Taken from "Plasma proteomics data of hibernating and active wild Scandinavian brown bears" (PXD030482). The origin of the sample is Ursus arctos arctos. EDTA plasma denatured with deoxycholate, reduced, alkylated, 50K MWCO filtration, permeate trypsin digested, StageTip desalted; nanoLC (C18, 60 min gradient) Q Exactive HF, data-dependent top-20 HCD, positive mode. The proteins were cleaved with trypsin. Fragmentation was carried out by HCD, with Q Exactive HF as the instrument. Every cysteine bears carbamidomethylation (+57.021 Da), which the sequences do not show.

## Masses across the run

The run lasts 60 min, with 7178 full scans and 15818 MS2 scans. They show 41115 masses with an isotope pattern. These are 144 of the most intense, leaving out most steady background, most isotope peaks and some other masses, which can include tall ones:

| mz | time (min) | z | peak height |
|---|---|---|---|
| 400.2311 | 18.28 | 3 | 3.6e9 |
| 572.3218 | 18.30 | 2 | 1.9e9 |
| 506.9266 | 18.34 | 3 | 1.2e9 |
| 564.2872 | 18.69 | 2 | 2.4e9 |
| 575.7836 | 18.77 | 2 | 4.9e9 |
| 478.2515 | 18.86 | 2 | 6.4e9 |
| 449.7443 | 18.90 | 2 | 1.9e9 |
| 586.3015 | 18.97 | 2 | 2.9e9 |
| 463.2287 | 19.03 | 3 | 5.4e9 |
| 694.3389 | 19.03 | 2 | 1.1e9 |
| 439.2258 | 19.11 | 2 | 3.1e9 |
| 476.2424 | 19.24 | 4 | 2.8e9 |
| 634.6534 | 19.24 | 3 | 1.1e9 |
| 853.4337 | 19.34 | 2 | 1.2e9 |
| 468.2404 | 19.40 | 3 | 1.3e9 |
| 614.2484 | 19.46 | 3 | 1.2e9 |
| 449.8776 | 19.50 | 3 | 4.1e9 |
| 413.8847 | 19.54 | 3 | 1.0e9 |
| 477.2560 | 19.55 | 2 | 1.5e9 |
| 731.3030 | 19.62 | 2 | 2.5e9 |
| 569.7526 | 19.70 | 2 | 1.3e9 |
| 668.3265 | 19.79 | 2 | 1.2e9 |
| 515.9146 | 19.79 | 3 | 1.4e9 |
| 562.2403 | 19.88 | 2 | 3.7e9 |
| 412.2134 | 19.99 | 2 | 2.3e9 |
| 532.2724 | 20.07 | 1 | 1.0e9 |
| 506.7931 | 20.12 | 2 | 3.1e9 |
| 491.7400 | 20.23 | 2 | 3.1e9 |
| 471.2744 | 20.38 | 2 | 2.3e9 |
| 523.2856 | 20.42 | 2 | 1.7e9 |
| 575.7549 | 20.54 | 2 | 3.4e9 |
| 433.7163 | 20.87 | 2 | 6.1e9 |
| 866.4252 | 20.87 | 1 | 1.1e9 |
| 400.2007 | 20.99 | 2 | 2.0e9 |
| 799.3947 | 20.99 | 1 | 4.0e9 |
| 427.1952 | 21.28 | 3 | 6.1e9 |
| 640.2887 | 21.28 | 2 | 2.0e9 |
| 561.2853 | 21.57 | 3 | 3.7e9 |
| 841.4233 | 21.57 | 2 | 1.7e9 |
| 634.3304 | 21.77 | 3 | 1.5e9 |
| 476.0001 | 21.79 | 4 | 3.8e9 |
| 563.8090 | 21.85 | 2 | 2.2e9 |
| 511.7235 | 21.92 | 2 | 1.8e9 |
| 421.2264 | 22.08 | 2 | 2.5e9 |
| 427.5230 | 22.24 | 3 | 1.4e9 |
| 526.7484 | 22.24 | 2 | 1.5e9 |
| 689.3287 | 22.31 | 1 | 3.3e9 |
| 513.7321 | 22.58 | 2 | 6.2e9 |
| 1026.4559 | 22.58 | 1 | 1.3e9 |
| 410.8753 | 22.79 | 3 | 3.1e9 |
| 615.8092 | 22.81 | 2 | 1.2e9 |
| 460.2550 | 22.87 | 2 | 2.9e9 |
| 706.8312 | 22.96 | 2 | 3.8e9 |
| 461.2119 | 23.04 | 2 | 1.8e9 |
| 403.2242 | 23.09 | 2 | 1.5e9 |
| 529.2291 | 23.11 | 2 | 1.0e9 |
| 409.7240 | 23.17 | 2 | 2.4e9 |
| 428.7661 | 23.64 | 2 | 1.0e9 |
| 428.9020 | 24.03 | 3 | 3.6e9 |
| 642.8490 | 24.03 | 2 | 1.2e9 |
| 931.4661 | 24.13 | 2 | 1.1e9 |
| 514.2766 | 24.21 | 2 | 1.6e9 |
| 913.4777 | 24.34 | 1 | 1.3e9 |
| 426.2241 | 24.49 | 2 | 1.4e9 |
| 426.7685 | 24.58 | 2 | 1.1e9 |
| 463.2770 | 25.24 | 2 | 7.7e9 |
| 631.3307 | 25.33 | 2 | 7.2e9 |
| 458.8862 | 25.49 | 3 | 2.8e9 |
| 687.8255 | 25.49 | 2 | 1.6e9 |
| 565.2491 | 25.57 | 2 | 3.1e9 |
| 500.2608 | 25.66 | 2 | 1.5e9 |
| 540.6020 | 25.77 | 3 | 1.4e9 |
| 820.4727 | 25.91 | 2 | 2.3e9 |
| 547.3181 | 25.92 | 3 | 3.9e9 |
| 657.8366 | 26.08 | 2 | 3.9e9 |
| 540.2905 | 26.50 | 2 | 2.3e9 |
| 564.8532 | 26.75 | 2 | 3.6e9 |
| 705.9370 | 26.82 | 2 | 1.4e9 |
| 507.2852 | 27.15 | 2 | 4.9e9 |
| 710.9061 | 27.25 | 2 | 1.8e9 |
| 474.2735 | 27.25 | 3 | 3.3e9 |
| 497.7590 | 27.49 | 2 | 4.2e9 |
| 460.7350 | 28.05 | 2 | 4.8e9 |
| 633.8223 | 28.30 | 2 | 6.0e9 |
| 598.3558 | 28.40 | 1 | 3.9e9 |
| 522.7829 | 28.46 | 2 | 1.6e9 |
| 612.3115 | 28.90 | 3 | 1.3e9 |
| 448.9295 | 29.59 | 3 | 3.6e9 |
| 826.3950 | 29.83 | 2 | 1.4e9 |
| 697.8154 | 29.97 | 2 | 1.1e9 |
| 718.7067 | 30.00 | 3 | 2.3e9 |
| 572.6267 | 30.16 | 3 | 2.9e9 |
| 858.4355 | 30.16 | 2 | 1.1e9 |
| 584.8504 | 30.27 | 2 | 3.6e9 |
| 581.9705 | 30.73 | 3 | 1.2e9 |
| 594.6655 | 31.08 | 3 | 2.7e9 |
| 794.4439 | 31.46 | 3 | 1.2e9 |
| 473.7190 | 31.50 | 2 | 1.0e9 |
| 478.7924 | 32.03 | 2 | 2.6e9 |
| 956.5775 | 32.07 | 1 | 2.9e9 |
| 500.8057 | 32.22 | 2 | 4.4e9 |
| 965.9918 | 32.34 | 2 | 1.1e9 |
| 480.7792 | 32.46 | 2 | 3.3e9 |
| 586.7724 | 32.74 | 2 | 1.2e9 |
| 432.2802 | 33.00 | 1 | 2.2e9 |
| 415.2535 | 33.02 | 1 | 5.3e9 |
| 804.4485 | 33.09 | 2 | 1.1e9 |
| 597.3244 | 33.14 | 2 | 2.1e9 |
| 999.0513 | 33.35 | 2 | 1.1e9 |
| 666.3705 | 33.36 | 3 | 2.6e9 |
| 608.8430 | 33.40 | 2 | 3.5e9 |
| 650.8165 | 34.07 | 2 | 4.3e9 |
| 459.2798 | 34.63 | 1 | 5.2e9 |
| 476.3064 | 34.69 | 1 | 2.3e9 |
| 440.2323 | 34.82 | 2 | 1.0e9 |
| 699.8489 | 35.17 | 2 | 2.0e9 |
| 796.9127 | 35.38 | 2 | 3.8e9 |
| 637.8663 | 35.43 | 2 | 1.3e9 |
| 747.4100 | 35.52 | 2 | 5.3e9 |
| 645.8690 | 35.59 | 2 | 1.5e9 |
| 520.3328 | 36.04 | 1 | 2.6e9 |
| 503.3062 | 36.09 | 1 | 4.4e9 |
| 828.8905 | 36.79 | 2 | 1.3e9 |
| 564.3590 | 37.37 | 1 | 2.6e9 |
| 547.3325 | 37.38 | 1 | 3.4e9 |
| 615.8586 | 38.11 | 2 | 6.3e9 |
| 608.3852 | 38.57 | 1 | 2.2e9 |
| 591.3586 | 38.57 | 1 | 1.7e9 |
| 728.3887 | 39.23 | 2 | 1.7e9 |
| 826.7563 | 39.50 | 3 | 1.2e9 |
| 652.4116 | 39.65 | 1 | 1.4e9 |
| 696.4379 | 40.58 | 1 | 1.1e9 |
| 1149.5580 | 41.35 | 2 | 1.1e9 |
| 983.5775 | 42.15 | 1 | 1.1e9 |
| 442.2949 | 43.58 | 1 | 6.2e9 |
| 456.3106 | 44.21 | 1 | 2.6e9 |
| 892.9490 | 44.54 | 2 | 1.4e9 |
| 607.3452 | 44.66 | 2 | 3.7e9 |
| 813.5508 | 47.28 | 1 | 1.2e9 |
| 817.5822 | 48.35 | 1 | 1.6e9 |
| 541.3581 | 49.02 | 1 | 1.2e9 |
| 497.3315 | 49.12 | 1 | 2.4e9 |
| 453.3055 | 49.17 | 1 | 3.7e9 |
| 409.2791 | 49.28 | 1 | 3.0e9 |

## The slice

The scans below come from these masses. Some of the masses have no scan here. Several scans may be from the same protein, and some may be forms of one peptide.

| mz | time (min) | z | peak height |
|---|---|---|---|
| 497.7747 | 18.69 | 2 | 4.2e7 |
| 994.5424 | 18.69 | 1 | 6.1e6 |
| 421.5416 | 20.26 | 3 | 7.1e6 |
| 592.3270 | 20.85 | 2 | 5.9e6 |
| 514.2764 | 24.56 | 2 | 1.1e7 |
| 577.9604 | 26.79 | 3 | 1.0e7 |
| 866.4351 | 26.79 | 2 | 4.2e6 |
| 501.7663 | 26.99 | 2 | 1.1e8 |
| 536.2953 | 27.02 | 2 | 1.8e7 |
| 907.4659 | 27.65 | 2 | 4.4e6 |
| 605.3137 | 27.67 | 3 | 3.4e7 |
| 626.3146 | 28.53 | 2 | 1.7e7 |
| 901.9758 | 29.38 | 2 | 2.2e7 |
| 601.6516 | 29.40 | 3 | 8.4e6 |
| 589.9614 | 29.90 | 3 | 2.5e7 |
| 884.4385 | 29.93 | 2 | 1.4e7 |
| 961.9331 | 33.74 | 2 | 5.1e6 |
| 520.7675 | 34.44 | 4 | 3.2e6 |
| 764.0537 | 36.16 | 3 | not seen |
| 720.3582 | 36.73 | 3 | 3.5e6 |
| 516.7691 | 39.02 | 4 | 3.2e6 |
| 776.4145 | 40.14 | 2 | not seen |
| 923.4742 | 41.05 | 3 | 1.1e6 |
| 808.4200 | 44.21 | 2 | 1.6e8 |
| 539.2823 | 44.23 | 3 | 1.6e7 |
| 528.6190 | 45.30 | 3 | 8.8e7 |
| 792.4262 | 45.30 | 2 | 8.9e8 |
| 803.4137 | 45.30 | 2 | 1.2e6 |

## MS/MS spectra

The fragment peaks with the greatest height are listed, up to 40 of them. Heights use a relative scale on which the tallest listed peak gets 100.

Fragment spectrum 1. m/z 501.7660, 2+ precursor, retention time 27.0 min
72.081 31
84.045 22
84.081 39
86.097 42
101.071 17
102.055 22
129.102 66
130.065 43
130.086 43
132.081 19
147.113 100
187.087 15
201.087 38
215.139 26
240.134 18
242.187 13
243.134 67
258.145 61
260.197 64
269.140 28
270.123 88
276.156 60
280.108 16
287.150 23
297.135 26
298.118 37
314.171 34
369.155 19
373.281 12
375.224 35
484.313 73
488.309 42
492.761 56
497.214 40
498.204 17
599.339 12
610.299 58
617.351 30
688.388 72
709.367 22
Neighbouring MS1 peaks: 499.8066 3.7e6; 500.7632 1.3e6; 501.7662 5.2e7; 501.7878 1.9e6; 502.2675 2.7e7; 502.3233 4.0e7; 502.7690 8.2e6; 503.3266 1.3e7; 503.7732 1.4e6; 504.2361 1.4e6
Candidate sequences: {"QWAELVEK": "99%"}
Matched peaks: 72.081 V immonium, 84.045 E-18 immonium, 84.081 K-17 immonium, 86.097 L/I immonium, 101.071 a1, 102.055 E immonium, 129.102 y1-18, 130.086 y1-17, 147.113 y1, 201.087 int(AE), 215.139 int(EL-28), 243.134 int(EL), 258.145 y2-18, 276.156 y2, 287.150 a2, 297.135 b2-18, 298.118 b2-17, 314.171 int(AEL), 369.155 b3-17, 375.224 y3, 488.309 y4, 492.761 precursor-18(2+), 497.214 b4-18, 599.339 y5-18, 610.299 b5-18, 617.351 y5, 688.388 y6, 709.367 b6-18

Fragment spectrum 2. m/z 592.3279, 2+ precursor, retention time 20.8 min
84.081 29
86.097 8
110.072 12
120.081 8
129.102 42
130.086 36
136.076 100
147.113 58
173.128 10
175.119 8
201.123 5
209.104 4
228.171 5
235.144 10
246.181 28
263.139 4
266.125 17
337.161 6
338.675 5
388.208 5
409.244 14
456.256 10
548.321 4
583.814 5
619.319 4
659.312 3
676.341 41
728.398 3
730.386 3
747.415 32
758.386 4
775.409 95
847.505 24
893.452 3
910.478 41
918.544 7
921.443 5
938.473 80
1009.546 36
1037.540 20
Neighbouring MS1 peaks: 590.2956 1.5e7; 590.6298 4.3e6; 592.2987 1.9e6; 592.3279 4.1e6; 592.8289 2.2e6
Candidate sequences: {"RVAEYGVYVK": "99%"}
Matched peaks: 84.081 K-17 immonium, 129.102 y1-18, 130.086 y1-17, 136.076 Y immonium, 147.113 y1, 228.171 y2-18, 235.144 int(VY-28), 246.181 y2, 263.139 int(VY), 338.675 b6(2+), 388.208 b7(2+), 409.244 y3, 456.256 b4, 583.814 precursor-17(2+), 619.319 b5, 659.312 b6-17, 676.341 b6, 728.398 y6, 747.415 a7, 758.386 b7-17, 775.409 b7, 910.478 a8, 921.443 b8-17, 938.473 b8, 1009.546 a9, 1037.540 b9

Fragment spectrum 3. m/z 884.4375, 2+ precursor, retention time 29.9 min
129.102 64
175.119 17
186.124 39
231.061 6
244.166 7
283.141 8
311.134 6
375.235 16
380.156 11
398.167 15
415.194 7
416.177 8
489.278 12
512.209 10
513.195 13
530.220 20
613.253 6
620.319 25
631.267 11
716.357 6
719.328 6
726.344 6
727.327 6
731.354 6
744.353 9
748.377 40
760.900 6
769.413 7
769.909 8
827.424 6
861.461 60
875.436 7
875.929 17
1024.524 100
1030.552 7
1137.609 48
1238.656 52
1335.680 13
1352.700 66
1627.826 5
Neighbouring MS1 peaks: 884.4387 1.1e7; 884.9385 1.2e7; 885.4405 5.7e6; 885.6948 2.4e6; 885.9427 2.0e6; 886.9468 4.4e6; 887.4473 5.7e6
Candidate sequences: {"DN[Deamidated]GKNTLYLQMNSLR": "98%"}
Matched peaks: 175.119 y1, 186.124 int(GK), 231.061 b2, 375.235 y3, 398.167 b4-18, 415.194 int(N[Deamidated]GKN), 416.177 b4, 489.278 y4, 512.209 b5-18, 513.195 b5-17, 530.220 b5, 613.253 b6-18, 620.319 y5, 631.267 b6, 716.357 a7, 726.344 b7-18, 727.327 b7-17, 731.354 y6-17, 744.353 b7, 748.377 y6, 760.900 y13-17(2+), 769.413 y13(2+), 769.909 y13(2+) M+1, 861.461 y7, 875.436 precursor-18(2+), 875.929 precursor-17(2+), 1024.524 y8, 1137.609 y9, 1238.656 y10, 1335.680 y11-17, 1352.700 y11

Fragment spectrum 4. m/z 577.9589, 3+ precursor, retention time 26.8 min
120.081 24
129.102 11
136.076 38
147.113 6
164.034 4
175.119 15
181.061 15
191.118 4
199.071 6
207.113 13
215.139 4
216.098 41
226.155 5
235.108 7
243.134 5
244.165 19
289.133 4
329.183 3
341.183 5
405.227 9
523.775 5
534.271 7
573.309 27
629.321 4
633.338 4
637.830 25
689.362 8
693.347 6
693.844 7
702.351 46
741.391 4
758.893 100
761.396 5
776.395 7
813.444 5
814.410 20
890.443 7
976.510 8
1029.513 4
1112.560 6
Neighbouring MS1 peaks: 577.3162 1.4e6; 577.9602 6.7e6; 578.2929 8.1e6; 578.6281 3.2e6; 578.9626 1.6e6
Candidate sequences: {"SQLEEVREQVEVMR": "99%"}
Matched peaks: 175.119 y1, 199.071 b2-17, 215.139 int(LE-28), 216.098 b2, 243.134 int(LE), 289.133 y2-17, 329.183 b3, 405.227 y3, 523.775 y8(2+), 534.271 y4, 573.309 y9(2+), 629.321 y10-17(2+), 633.338 y5, 637.830 y10(2+), 693.347 y11-18(2+), 693.844 y11-17(2+), 702.351 y11(2+), 758.893 y12(2+), 761.396 y6, 814.410 y13-17(2+), 890.443 y7, 1029.513 y8-17

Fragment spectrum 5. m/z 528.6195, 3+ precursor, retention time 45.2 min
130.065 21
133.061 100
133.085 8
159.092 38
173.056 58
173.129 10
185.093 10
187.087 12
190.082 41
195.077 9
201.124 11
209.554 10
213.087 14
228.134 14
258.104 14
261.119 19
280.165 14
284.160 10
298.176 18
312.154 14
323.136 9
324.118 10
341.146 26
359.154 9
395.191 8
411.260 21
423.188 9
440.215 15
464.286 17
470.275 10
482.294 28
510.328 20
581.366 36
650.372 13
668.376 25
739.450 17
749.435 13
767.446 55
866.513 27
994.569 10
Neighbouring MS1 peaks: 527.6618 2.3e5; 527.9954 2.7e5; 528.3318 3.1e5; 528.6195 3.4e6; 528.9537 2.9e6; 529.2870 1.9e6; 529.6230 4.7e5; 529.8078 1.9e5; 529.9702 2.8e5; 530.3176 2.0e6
Candidate sequences: {"VPSILAWVQETVAGN": "99%"}
Matched peaks: 133.061 y1, 159.092 W immonium, 173.056 y2-17, 173.129 int(SI-28), 185.093 int(PS), 190.082 y2, 201.124 int(SI), 228.134 int(VQ), 261.119 y3, 280.165 int(PSI-18), 284.160 b3, 298.176 int(PSI), 341.146 int(QET-18), 359.154 int(QET), 411.260 int(PSIL), 470.275 int(LAWV), 482.294 int(PSILA), 510.328 b5, 581.366 b6, 668.376 int(PSILAW), 739.450 a7, 749.435 b7-18, 767.446 b7, 866.513 b8, 994.569 b9

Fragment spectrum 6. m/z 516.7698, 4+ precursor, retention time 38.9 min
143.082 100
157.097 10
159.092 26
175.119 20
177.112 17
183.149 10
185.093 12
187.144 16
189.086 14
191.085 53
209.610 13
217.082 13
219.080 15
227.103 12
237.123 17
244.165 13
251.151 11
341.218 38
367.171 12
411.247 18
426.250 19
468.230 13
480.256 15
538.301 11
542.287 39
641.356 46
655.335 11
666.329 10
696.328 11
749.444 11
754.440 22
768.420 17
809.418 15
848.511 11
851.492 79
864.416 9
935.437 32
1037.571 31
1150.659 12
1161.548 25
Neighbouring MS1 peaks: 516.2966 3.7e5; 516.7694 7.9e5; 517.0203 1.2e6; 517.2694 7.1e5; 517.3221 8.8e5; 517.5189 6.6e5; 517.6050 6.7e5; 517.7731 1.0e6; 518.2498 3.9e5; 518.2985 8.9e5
Candidate sequences: {"SMDTITQHLWPLVMHVR": "99%"}
Matched peaks: 159.092 W immonium, 175.119 y1, 189.086 int(DT-28), 191.085 a2, 217.082 int(DT), 219.080 b2, 251.151 int(HL), 367.171 int(TQH), 411.247 y3, 426.250 y7(2+), 480.256 int(ITQH), 542.287 y4, 641.356 y5, 754.440 y6, 851.492 y7, 1037.571 y8, 1150.659 y9

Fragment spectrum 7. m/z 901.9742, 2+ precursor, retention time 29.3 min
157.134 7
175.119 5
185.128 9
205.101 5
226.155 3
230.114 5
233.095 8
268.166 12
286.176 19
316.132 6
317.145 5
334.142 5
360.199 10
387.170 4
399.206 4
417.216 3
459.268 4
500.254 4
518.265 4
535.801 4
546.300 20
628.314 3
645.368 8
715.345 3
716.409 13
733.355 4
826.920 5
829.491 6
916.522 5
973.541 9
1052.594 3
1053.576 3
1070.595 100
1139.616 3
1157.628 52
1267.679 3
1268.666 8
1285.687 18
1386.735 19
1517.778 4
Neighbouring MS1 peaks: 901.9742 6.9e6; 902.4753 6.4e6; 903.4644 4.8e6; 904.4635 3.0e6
Candidate sequences: {"AITMTQSPGSLAVSVGQR": "99%"}
Matched peaks: 157.134 a2, 175.119 y1, 185.128 b2, 205.101 int(TM-28), 230.114 int(TQ), 233.095 int(TM), 268.166 b3-18, 286.176 b3, 316.132 int(TMT-18), 317.145 int(TQS), 334.142 int(TMT), 360.199 y3, 399.206 b4-18, 417.216 b4, 459.268 y4, 500.254 b5-18, 518.265 b5, 535.801 y11(2+), 546.300 y5, 628.314 b6-18, 645.368 y6, 715.345 b7-18, 716.409 y7, 733.355 b7, 829.491 y8, 916.522 y9, 973.541 y10, 1052.594 y11-18, 1053.576 y11-17, 1070.595 y11, 1139.616 y12-18, 1157.628 y12, 1267.679 y13-18, 1268.666 y13-17, 1285.687 y13, 1386.735 y14, 1517.778 y15

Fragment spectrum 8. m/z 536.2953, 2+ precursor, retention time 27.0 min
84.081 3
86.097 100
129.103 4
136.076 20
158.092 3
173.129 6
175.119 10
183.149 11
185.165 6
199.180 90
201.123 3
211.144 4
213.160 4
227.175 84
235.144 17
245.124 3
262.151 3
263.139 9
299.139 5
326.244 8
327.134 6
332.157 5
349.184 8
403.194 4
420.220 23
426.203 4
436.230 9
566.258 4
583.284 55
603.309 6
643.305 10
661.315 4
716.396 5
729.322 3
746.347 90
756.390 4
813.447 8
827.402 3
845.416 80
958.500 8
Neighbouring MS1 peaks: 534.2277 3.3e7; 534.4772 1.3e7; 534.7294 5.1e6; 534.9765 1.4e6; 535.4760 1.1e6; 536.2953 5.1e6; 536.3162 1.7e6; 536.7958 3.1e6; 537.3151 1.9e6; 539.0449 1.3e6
Candidate sequences: {"LLVYYASSR": "75%"}
Matched peaks: 86.097 L/I immonium, 136.076 Y immonium, 158.092 y1-17, 175.119 y1, 185.165 int(LV-28), 199.180 a2, 213.160 int(LV), 227.175 b2, 235.144 int(VY-28), 245.124 y2-17, 262.151 y2, 263.139 int(VY), 299.139 int(YY-28), 326.244 b3, 327.134 int(YY), 332.157 y3-17, 349.184 y3, 403.194 y4-17, 420.220 y4, 426.203 int(VYY), 566.258 y5-17, 583.284 y5, 729.322 y6-17, 746.347 y6, 827.402 y7-18, 845.416 y7, 958.500 y8

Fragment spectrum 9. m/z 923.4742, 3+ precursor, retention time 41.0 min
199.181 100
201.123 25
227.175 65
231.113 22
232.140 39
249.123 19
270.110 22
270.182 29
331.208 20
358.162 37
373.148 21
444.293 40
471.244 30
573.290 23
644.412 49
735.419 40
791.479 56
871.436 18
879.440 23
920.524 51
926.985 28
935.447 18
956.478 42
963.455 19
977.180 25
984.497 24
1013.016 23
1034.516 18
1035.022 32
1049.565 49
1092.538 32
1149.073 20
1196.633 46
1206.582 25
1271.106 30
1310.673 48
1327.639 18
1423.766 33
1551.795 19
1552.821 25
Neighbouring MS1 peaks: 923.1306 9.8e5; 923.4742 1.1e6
Candidate sequences: {"ILEDLDTNGDKQLNFEEFSILVGR at M+3": "65%", "ILEDLDTN[Deamidated]GDKQLNFEEFSILVGR at M+2": "25%", "ILEDLDTNGDKQ[Deamidated]LNFEEFSILVGR at M+2": "10%"}
A deamidated peptide is hard to tell from a heavier isotope of the unmodified one.
Matched peaks, assuming the first: 199.181 a2, 201.123 int(SI), 227.175 b2, 232.140 y2, 270.182 int(LVG), 331.208 y3, 358.162 int(LED), 444.293 y4, 471.244 b4, 644.412 y6, 791.479 y7, 920.524 y8, 1049.565 y9, 1196.633 y10, 1310.673 y11, 1423.766 y12

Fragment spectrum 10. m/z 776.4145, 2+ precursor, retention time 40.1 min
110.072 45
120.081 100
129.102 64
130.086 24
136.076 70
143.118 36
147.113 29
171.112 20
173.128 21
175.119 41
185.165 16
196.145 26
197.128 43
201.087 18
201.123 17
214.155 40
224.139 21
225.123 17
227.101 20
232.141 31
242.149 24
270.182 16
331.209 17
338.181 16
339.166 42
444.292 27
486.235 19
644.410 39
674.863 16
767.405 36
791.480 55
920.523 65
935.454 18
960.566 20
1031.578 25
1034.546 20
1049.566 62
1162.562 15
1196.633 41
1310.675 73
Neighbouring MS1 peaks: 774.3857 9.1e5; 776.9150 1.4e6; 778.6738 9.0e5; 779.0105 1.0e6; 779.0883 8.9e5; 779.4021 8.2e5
Candidate sequences: {"QLNFEEFSILVGR": "99%"}
Matched peaks: 120.081 F immonium, 173.128 int(SI-28), 175.119 y1, 201.123 int(SI), 214.155 a2, 224.139 b2-18, 225.123 b2-17, 232.141 y2, 242.149 b2, 270.182 int(LVG), 331.209 y3, 338.181 b3-18, 339.166 b3-17, 444.292 y4, 486.235 b4-17, 644.410 y6, 767.405 precursor-18(2+), 791.480 y7, 920.523 y8, 1049.566 y9, 1196.633 y10, 1310.675 y11

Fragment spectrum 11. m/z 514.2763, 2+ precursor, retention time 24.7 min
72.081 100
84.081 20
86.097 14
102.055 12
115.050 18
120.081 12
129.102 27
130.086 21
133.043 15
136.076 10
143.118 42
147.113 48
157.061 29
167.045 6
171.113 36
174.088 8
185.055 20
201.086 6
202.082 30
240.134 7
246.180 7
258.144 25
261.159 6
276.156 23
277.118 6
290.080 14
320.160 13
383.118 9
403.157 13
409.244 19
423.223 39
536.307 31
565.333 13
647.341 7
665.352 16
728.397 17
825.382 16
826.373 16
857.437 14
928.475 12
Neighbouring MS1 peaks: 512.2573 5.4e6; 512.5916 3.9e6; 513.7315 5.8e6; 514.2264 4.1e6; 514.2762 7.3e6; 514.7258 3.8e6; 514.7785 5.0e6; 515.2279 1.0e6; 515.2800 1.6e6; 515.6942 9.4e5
Compared with scan 2, the neutral mass is about 156.10 Da lighter. Recurring here: that scan's y1, y2, y3 and y6.
Candidate sequences: {"VAEYGVYVK": "99%"}
Matched peaks: 72.081 V immonium, 84.081 K-17 immonium, 102.055 E immonium, 129.102 y1-18, 130.086 y1-17, 136.076 Y immonium, 143.118 a2, 147.113 y1, 171.113 b2, 201.086 int(AE), 246.180 y2, 320.160 int(YGV), 409.244 y3, 565.333 y5, 728.397 y6, 857.437 y7, 928.475 y8

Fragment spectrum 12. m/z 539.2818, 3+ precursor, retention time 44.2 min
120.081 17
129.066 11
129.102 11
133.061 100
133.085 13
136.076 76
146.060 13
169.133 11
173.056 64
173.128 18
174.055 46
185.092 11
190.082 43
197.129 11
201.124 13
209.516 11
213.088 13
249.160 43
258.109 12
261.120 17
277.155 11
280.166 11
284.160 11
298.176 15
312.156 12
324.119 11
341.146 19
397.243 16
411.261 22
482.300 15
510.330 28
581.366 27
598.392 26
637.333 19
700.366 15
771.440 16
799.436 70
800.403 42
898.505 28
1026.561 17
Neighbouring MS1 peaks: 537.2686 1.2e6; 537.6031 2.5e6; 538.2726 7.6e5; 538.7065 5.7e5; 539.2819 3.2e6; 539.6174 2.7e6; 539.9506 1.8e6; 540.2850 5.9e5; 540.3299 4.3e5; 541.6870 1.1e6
Compared with scan 5, this peptide measures about 31.99 Da heavier. Shared peaks include that scan's b3, b5, b6, y1, y2 and y3. Moved by the same mass: scan 5's b7 to 799.436, b8 to 898.505, b9 to 1026.561.
Candidate sequences: {"VPSILAW[Dioxidation]VQETVAGN": "90%"}
Matched peaks: 129.066 int(AG), 133.061 y1, 169.133 a2, 173.056 y2-17, 173.128 int(SI-28), 185.092 int(PS), 190.082 y2, 197.129 b2, 201.124 int(SI), 258.109 int(QE), 261.120 y3, 280.166 int(PSI-18), 284.160 b3, 298.176 int(PSI), 397.243 b4, 411.261 int(PSIL), 482.300 int(PSILA), 510.330 b5, 581.366 b6, 700.366 int(PSILAW[Dioxidation]), 771.440 a7, 799.436 b7, 898.505 b8, 1026.561 b9

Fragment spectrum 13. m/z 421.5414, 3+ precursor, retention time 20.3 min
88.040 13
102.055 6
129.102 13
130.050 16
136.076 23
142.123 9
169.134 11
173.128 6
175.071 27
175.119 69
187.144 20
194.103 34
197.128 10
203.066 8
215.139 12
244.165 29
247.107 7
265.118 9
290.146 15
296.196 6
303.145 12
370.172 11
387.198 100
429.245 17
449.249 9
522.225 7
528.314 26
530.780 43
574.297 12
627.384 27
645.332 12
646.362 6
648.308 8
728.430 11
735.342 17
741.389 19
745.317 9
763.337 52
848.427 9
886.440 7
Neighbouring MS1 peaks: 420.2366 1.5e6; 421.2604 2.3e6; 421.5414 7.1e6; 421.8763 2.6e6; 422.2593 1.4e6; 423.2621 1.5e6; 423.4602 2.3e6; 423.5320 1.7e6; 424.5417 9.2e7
Candidate sequences: {"DSYRPSGIPDR": "75%"}
Matched peaks: 88.040 a1, 136.076 Y immonium, 175.071 a2, 175.119 y1, 194.103 y3(2+), 203.066 b2, 290.146 y2, 370.172 y3-17, 387.198 y3, 449.249 y8(2+), 522.225 b4, 530.780 y9(2+), 574.297 y10(2+), 735.342 a7, 741.389 y7, 763.337 b7

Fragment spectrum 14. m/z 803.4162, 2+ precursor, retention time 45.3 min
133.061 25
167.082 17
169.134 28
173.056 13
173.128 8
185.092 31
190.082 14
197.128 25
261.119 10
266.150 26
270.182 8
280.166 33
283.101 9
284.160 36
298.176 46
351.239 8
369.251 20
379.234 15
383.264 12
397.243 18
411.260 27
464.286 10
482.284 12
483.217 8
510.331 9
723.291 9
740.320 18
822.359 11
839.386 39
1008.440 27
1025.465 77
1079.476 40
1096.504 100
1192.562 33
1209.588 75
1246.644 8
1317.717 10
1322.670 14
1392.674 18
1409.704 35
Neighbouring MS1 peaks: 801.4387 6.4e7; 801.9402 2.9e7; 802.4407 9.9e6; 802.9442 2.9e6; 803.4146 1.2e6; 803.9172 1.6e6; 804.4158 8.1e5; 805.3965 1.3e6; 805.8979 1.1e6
Relative to scan 5, this peptide measures about 21.98 Da heavier. Recurring here: scan 5's b3, b5, y1, y2 and y3.
Candidate sequences: {"VPSILAWVQETVAGN plus a sodium ion in place of a proton (+21.982 Da), site not determined": "90%"}
Matched peaks: 133.061 y1, 167.082 int(PS-18), 169.134 a2, 173.056 y2-17, 185.092 int(PS), 190.082 y2, 197.128 b2, 261.119 y3, 266.150 b3-18, 280.166 int(PSI-18), 284.160 b3, 298.176 int(PSI), 369.251 a4, 379.234 b4-18, 397.243 b4, 411.260 int(PSIL), 510.331 b5, 723.291 y7-17, 740.320 y7, 822.359 y8-17, 839.386 y8, 1008.440 y9-17, 1025.465 y9, 1079.476 y10-17, 1096.504 y10, 1192.562 y11-17, 1209.588 y11, 1246.644 b11, 1322.670 y12, 1392.674 y13-17, 1409.704 y13

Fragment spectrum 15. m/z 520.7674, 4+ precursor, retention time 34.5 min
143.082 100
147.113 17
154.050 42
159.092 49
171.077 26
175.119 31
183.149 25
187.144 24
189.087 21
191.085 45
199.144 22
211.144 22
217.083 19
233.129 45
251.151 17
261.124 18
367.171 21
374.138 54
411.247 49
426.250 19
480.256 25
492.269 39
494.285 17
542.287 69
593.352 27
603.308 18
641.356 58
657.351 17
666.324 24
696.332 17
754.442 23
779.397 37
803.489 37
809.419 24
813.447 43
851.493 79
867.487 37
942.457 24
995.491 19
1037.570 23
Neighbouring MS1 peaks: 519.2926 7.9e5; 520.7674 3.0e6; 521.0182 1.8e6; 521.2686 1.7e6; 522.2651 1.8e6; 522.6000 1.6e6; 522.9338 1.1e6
Relative to scan 6, the neutral mass is about 15.99 Da heavier. Shared peaks include that scan's y1, y3, y4, y5, y6, y7, y7(2+) and y8.
Candidate sequences: {"SM[Oxidation]DTITQHLWPLVMHVR": "90%"}
Matched peaks: 159.092 W immonium, 171.077 b2-64, 175.119 y1, 367.171 int(TQH), 411.247 y3, 426.250 y7(2+), 480.256 int(ITQH), 542.287 y4, 641.356 y5, 754.442 y6, 851.493 y7, 1037.570 y8

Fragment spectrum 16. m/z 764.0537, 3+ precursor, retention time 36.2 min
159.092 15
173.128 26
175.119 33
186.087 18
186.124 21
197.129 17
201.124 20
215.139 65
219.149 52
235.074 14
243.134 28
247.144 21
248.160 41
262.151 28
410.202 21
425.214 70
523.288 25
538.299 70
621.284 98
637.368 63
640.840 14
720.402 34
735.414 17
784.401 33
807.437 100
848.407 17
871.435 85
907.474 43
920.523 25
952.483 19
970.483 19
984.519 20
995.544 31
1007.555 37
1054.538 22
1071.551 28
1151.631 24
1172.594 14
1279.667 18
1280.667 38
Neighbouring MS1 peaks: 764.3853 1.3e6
Candidate sequences: not identified

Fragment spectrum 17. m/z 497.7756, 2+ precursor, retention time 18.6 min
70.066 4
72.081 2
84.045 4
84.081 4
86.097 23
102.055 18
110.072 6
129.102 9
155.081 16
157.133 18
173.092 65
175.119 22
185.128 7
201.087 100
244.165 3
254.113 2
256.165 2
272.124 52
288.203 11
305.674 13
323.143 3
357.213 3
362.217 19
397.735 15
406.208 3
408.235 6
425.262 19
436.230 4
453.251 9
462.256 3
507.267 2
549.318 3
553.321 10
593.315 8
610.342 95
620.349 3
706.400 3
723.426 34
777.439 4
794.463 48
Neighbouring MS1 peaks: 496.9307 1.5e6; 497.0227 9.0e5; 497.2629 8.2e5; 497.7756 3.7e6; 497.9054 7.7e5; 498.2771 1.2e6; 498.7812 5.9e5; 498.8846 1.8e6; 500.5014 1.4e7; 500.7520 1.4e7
Candidate sequences: {"AEALGQHLR": "99%"}
Matched peaks: 84.045 E-18 immonium, 86.097 L/I immonium, 102.055 E immonium, 110.072 H immonium, 157.133 int(AL-28), 173.092 a2, 175.119 y1, 185.128 int(AL), 201.087 b2, 254.113 b3-18, 272.124 b3, 288.203 y2, 305.674 y5(2+), 362.217 y6(2+), 397.735 y7(2+), 408.235 y3-17, 425.262 y3, 436.230 int(LGQH), 453.251 y8-18(2+), 462.256 y8(2+), 553.321 y4, 593.315 y5-17, 610.342 y5, 706.400 y6-17, 723.426 y6, 777.439 y7-17, 794.463 y7

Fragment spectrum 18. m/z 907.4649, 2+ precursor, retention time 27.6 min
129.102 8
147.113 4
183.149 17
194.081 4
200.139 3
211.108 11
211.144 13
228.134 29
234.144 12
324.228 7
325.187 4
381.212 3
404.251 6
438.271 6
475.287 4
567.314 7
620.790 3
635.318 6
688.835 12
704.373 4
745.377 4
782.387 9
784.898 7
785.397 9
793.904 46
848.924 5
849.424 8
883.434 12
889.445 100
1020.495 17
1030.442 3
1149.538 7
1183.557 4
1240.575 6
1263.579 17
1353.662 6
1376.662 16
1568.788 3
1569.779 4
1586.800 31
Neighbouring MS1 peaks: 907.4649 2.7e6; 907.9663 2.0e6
Candidate sequences: {"VQPILNEHTFCAGLSK": "99%"}
Matched peaks: 129.102 y1-18, 147.113 y1, 183.149 int(PI-28), 200.139 a2, 211.108 b2-17, 211.144 int(PI), 228.134 b2, 234.144 y2, 324.228 int(PIL), 325.187 b3, 404.251 y4, 438.271 b4, 475.287 y5, 567.314 int(PILNE), 635.318 y6, 688.835 y12(2+), 704.373 int(PILNEH), 745.377 y13(2+), 782.387 y7, 784.898 y14-18(2+), 785.397 y14-17(2+), 793.904 y14(2+), 848.924 y15-18(2+), 849.424 y15-17(2+), 883.434 y8, 1020.495 y9, 1149.538 y10, 1263.579 y11, 1376.662 y12, 1568.788 y14-18, 1569.779 y14-17, 1586.800 y14

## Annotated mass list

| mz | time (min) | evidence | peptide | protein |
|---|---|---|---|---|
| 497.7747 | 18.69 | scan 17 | AEALGQHLR | APOE |
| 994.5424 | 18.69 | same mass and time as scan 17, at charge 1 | AEALGQHLR | APOE |
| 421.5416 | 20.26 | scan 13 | DSYRPSGIPDR (uncertain) | - |
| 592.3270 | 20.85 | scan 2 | RVAEYGVYVK | Haptoglobin (A0A452S2W8) |
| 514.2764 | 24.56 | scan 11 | VAEYGVYVK | Haptoglobin (A0A452S2W8) |
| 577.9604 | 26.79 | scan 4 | SQLEEVREQVEVMR | APOE |
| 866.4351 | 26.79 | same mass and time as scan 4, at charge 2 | SQLEEVREQVEVMR | APOE |
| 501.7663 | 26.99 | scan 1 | QWAELVEK | APOE |
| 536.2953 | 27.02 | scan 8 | LLVYYASSR (uncertain) | - |
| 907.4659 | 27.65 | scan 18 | VQPILNEHTFCAGLSK | Haptoglobin (A0A452S2W8) |
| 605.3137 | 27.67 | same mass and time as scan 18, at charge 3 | VQPILNEHTFCAGLSK | Haptoglobin (A0A452S2W8) |
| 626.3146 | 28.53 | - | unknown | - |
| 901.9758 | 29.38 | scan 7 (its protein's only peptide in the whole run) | AITMTQSPGSLAVSVGQR | Ig-like domain-containing protein (A0A452TS32) (rests on one peptide) |
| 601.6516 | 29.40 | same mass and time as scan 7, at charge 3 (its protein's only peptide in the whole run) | AITMTQSPGSLAVSVGQR | Ig-like domain-containing protein (A0A452TS32) (rests on one peptide) |
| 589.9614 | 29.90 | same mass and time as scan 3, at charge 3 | DN[Deamidated]GKNTLYLQMNSLR | Ig-like domain-containing protein (A0A452Q8Q7) |
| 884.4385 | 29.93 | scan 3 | DN[Deamidated]GKNTLYLQMNSLR | Ig-like domain-containing protein (A0A452Q8Q7) |
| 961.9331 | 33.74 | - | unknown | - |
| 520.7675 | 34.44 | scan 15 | SM[Oxidation]DTITQHLWPLVMHVR | APOE |
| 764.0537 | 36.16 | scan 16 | unknown | - |
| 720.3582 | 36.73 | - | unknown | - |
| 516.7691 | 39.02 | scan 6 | SMDTITQHLWPLVMHVR | APOE |
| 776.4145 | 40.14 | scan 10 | QLNFEEFSILVGR | S100A9 |
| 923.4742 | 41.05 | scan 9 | ILEDLDTNGDKQLNFEEFSILVGR at M+3 (uncertain) | S100A9 |
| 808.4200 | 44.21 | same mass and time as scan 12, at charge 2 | VPSILAW[Dioxidation]VQETVAGN | Haptoglobin (A0A452S2W8) |
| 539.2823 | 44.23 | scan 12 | VPSILAW[Dioxidation]VQETVAGN | Haptoglobin (A0A452S2W8) |
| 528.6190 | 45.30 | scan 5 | VPSILAWVQETVAGN | Haptoglobin (A0A452S2W8) |
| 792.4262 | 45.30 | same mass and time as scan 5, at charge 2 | VPSILAWVQETVAGN | Haptoglobin (A0A452S2W8) |
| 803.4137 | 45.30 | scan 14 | VPSILAWVQETVAGN + a sodium ion in place of a proton (+21.982 Da) (site open) | Haptoglobin (A0A452S2W8) |

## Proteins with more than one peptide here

- Scans 1, 4, 6, 15 and 17: 4 peptides of Apolipoprotein E (APOE, A0A384BKM2, Ursus maritimus). These scans cover residues 197-213, 231-239, 251-264 and 299-306 of its 323 residues.
- Scans 2, 5, 11, 12, 14 and 18: 4 peptides of Haptoglobin (A0A452S2W8, Ursus americanus). These scans cover residues 270-285 and 322-346 of its 346 residues.
- Scans 9 and 10: 2 peptides of Protein S100 (S100A9, A0A452QGA2, Ursus americanus). These scans cover residues 62-85 of its 130 residues.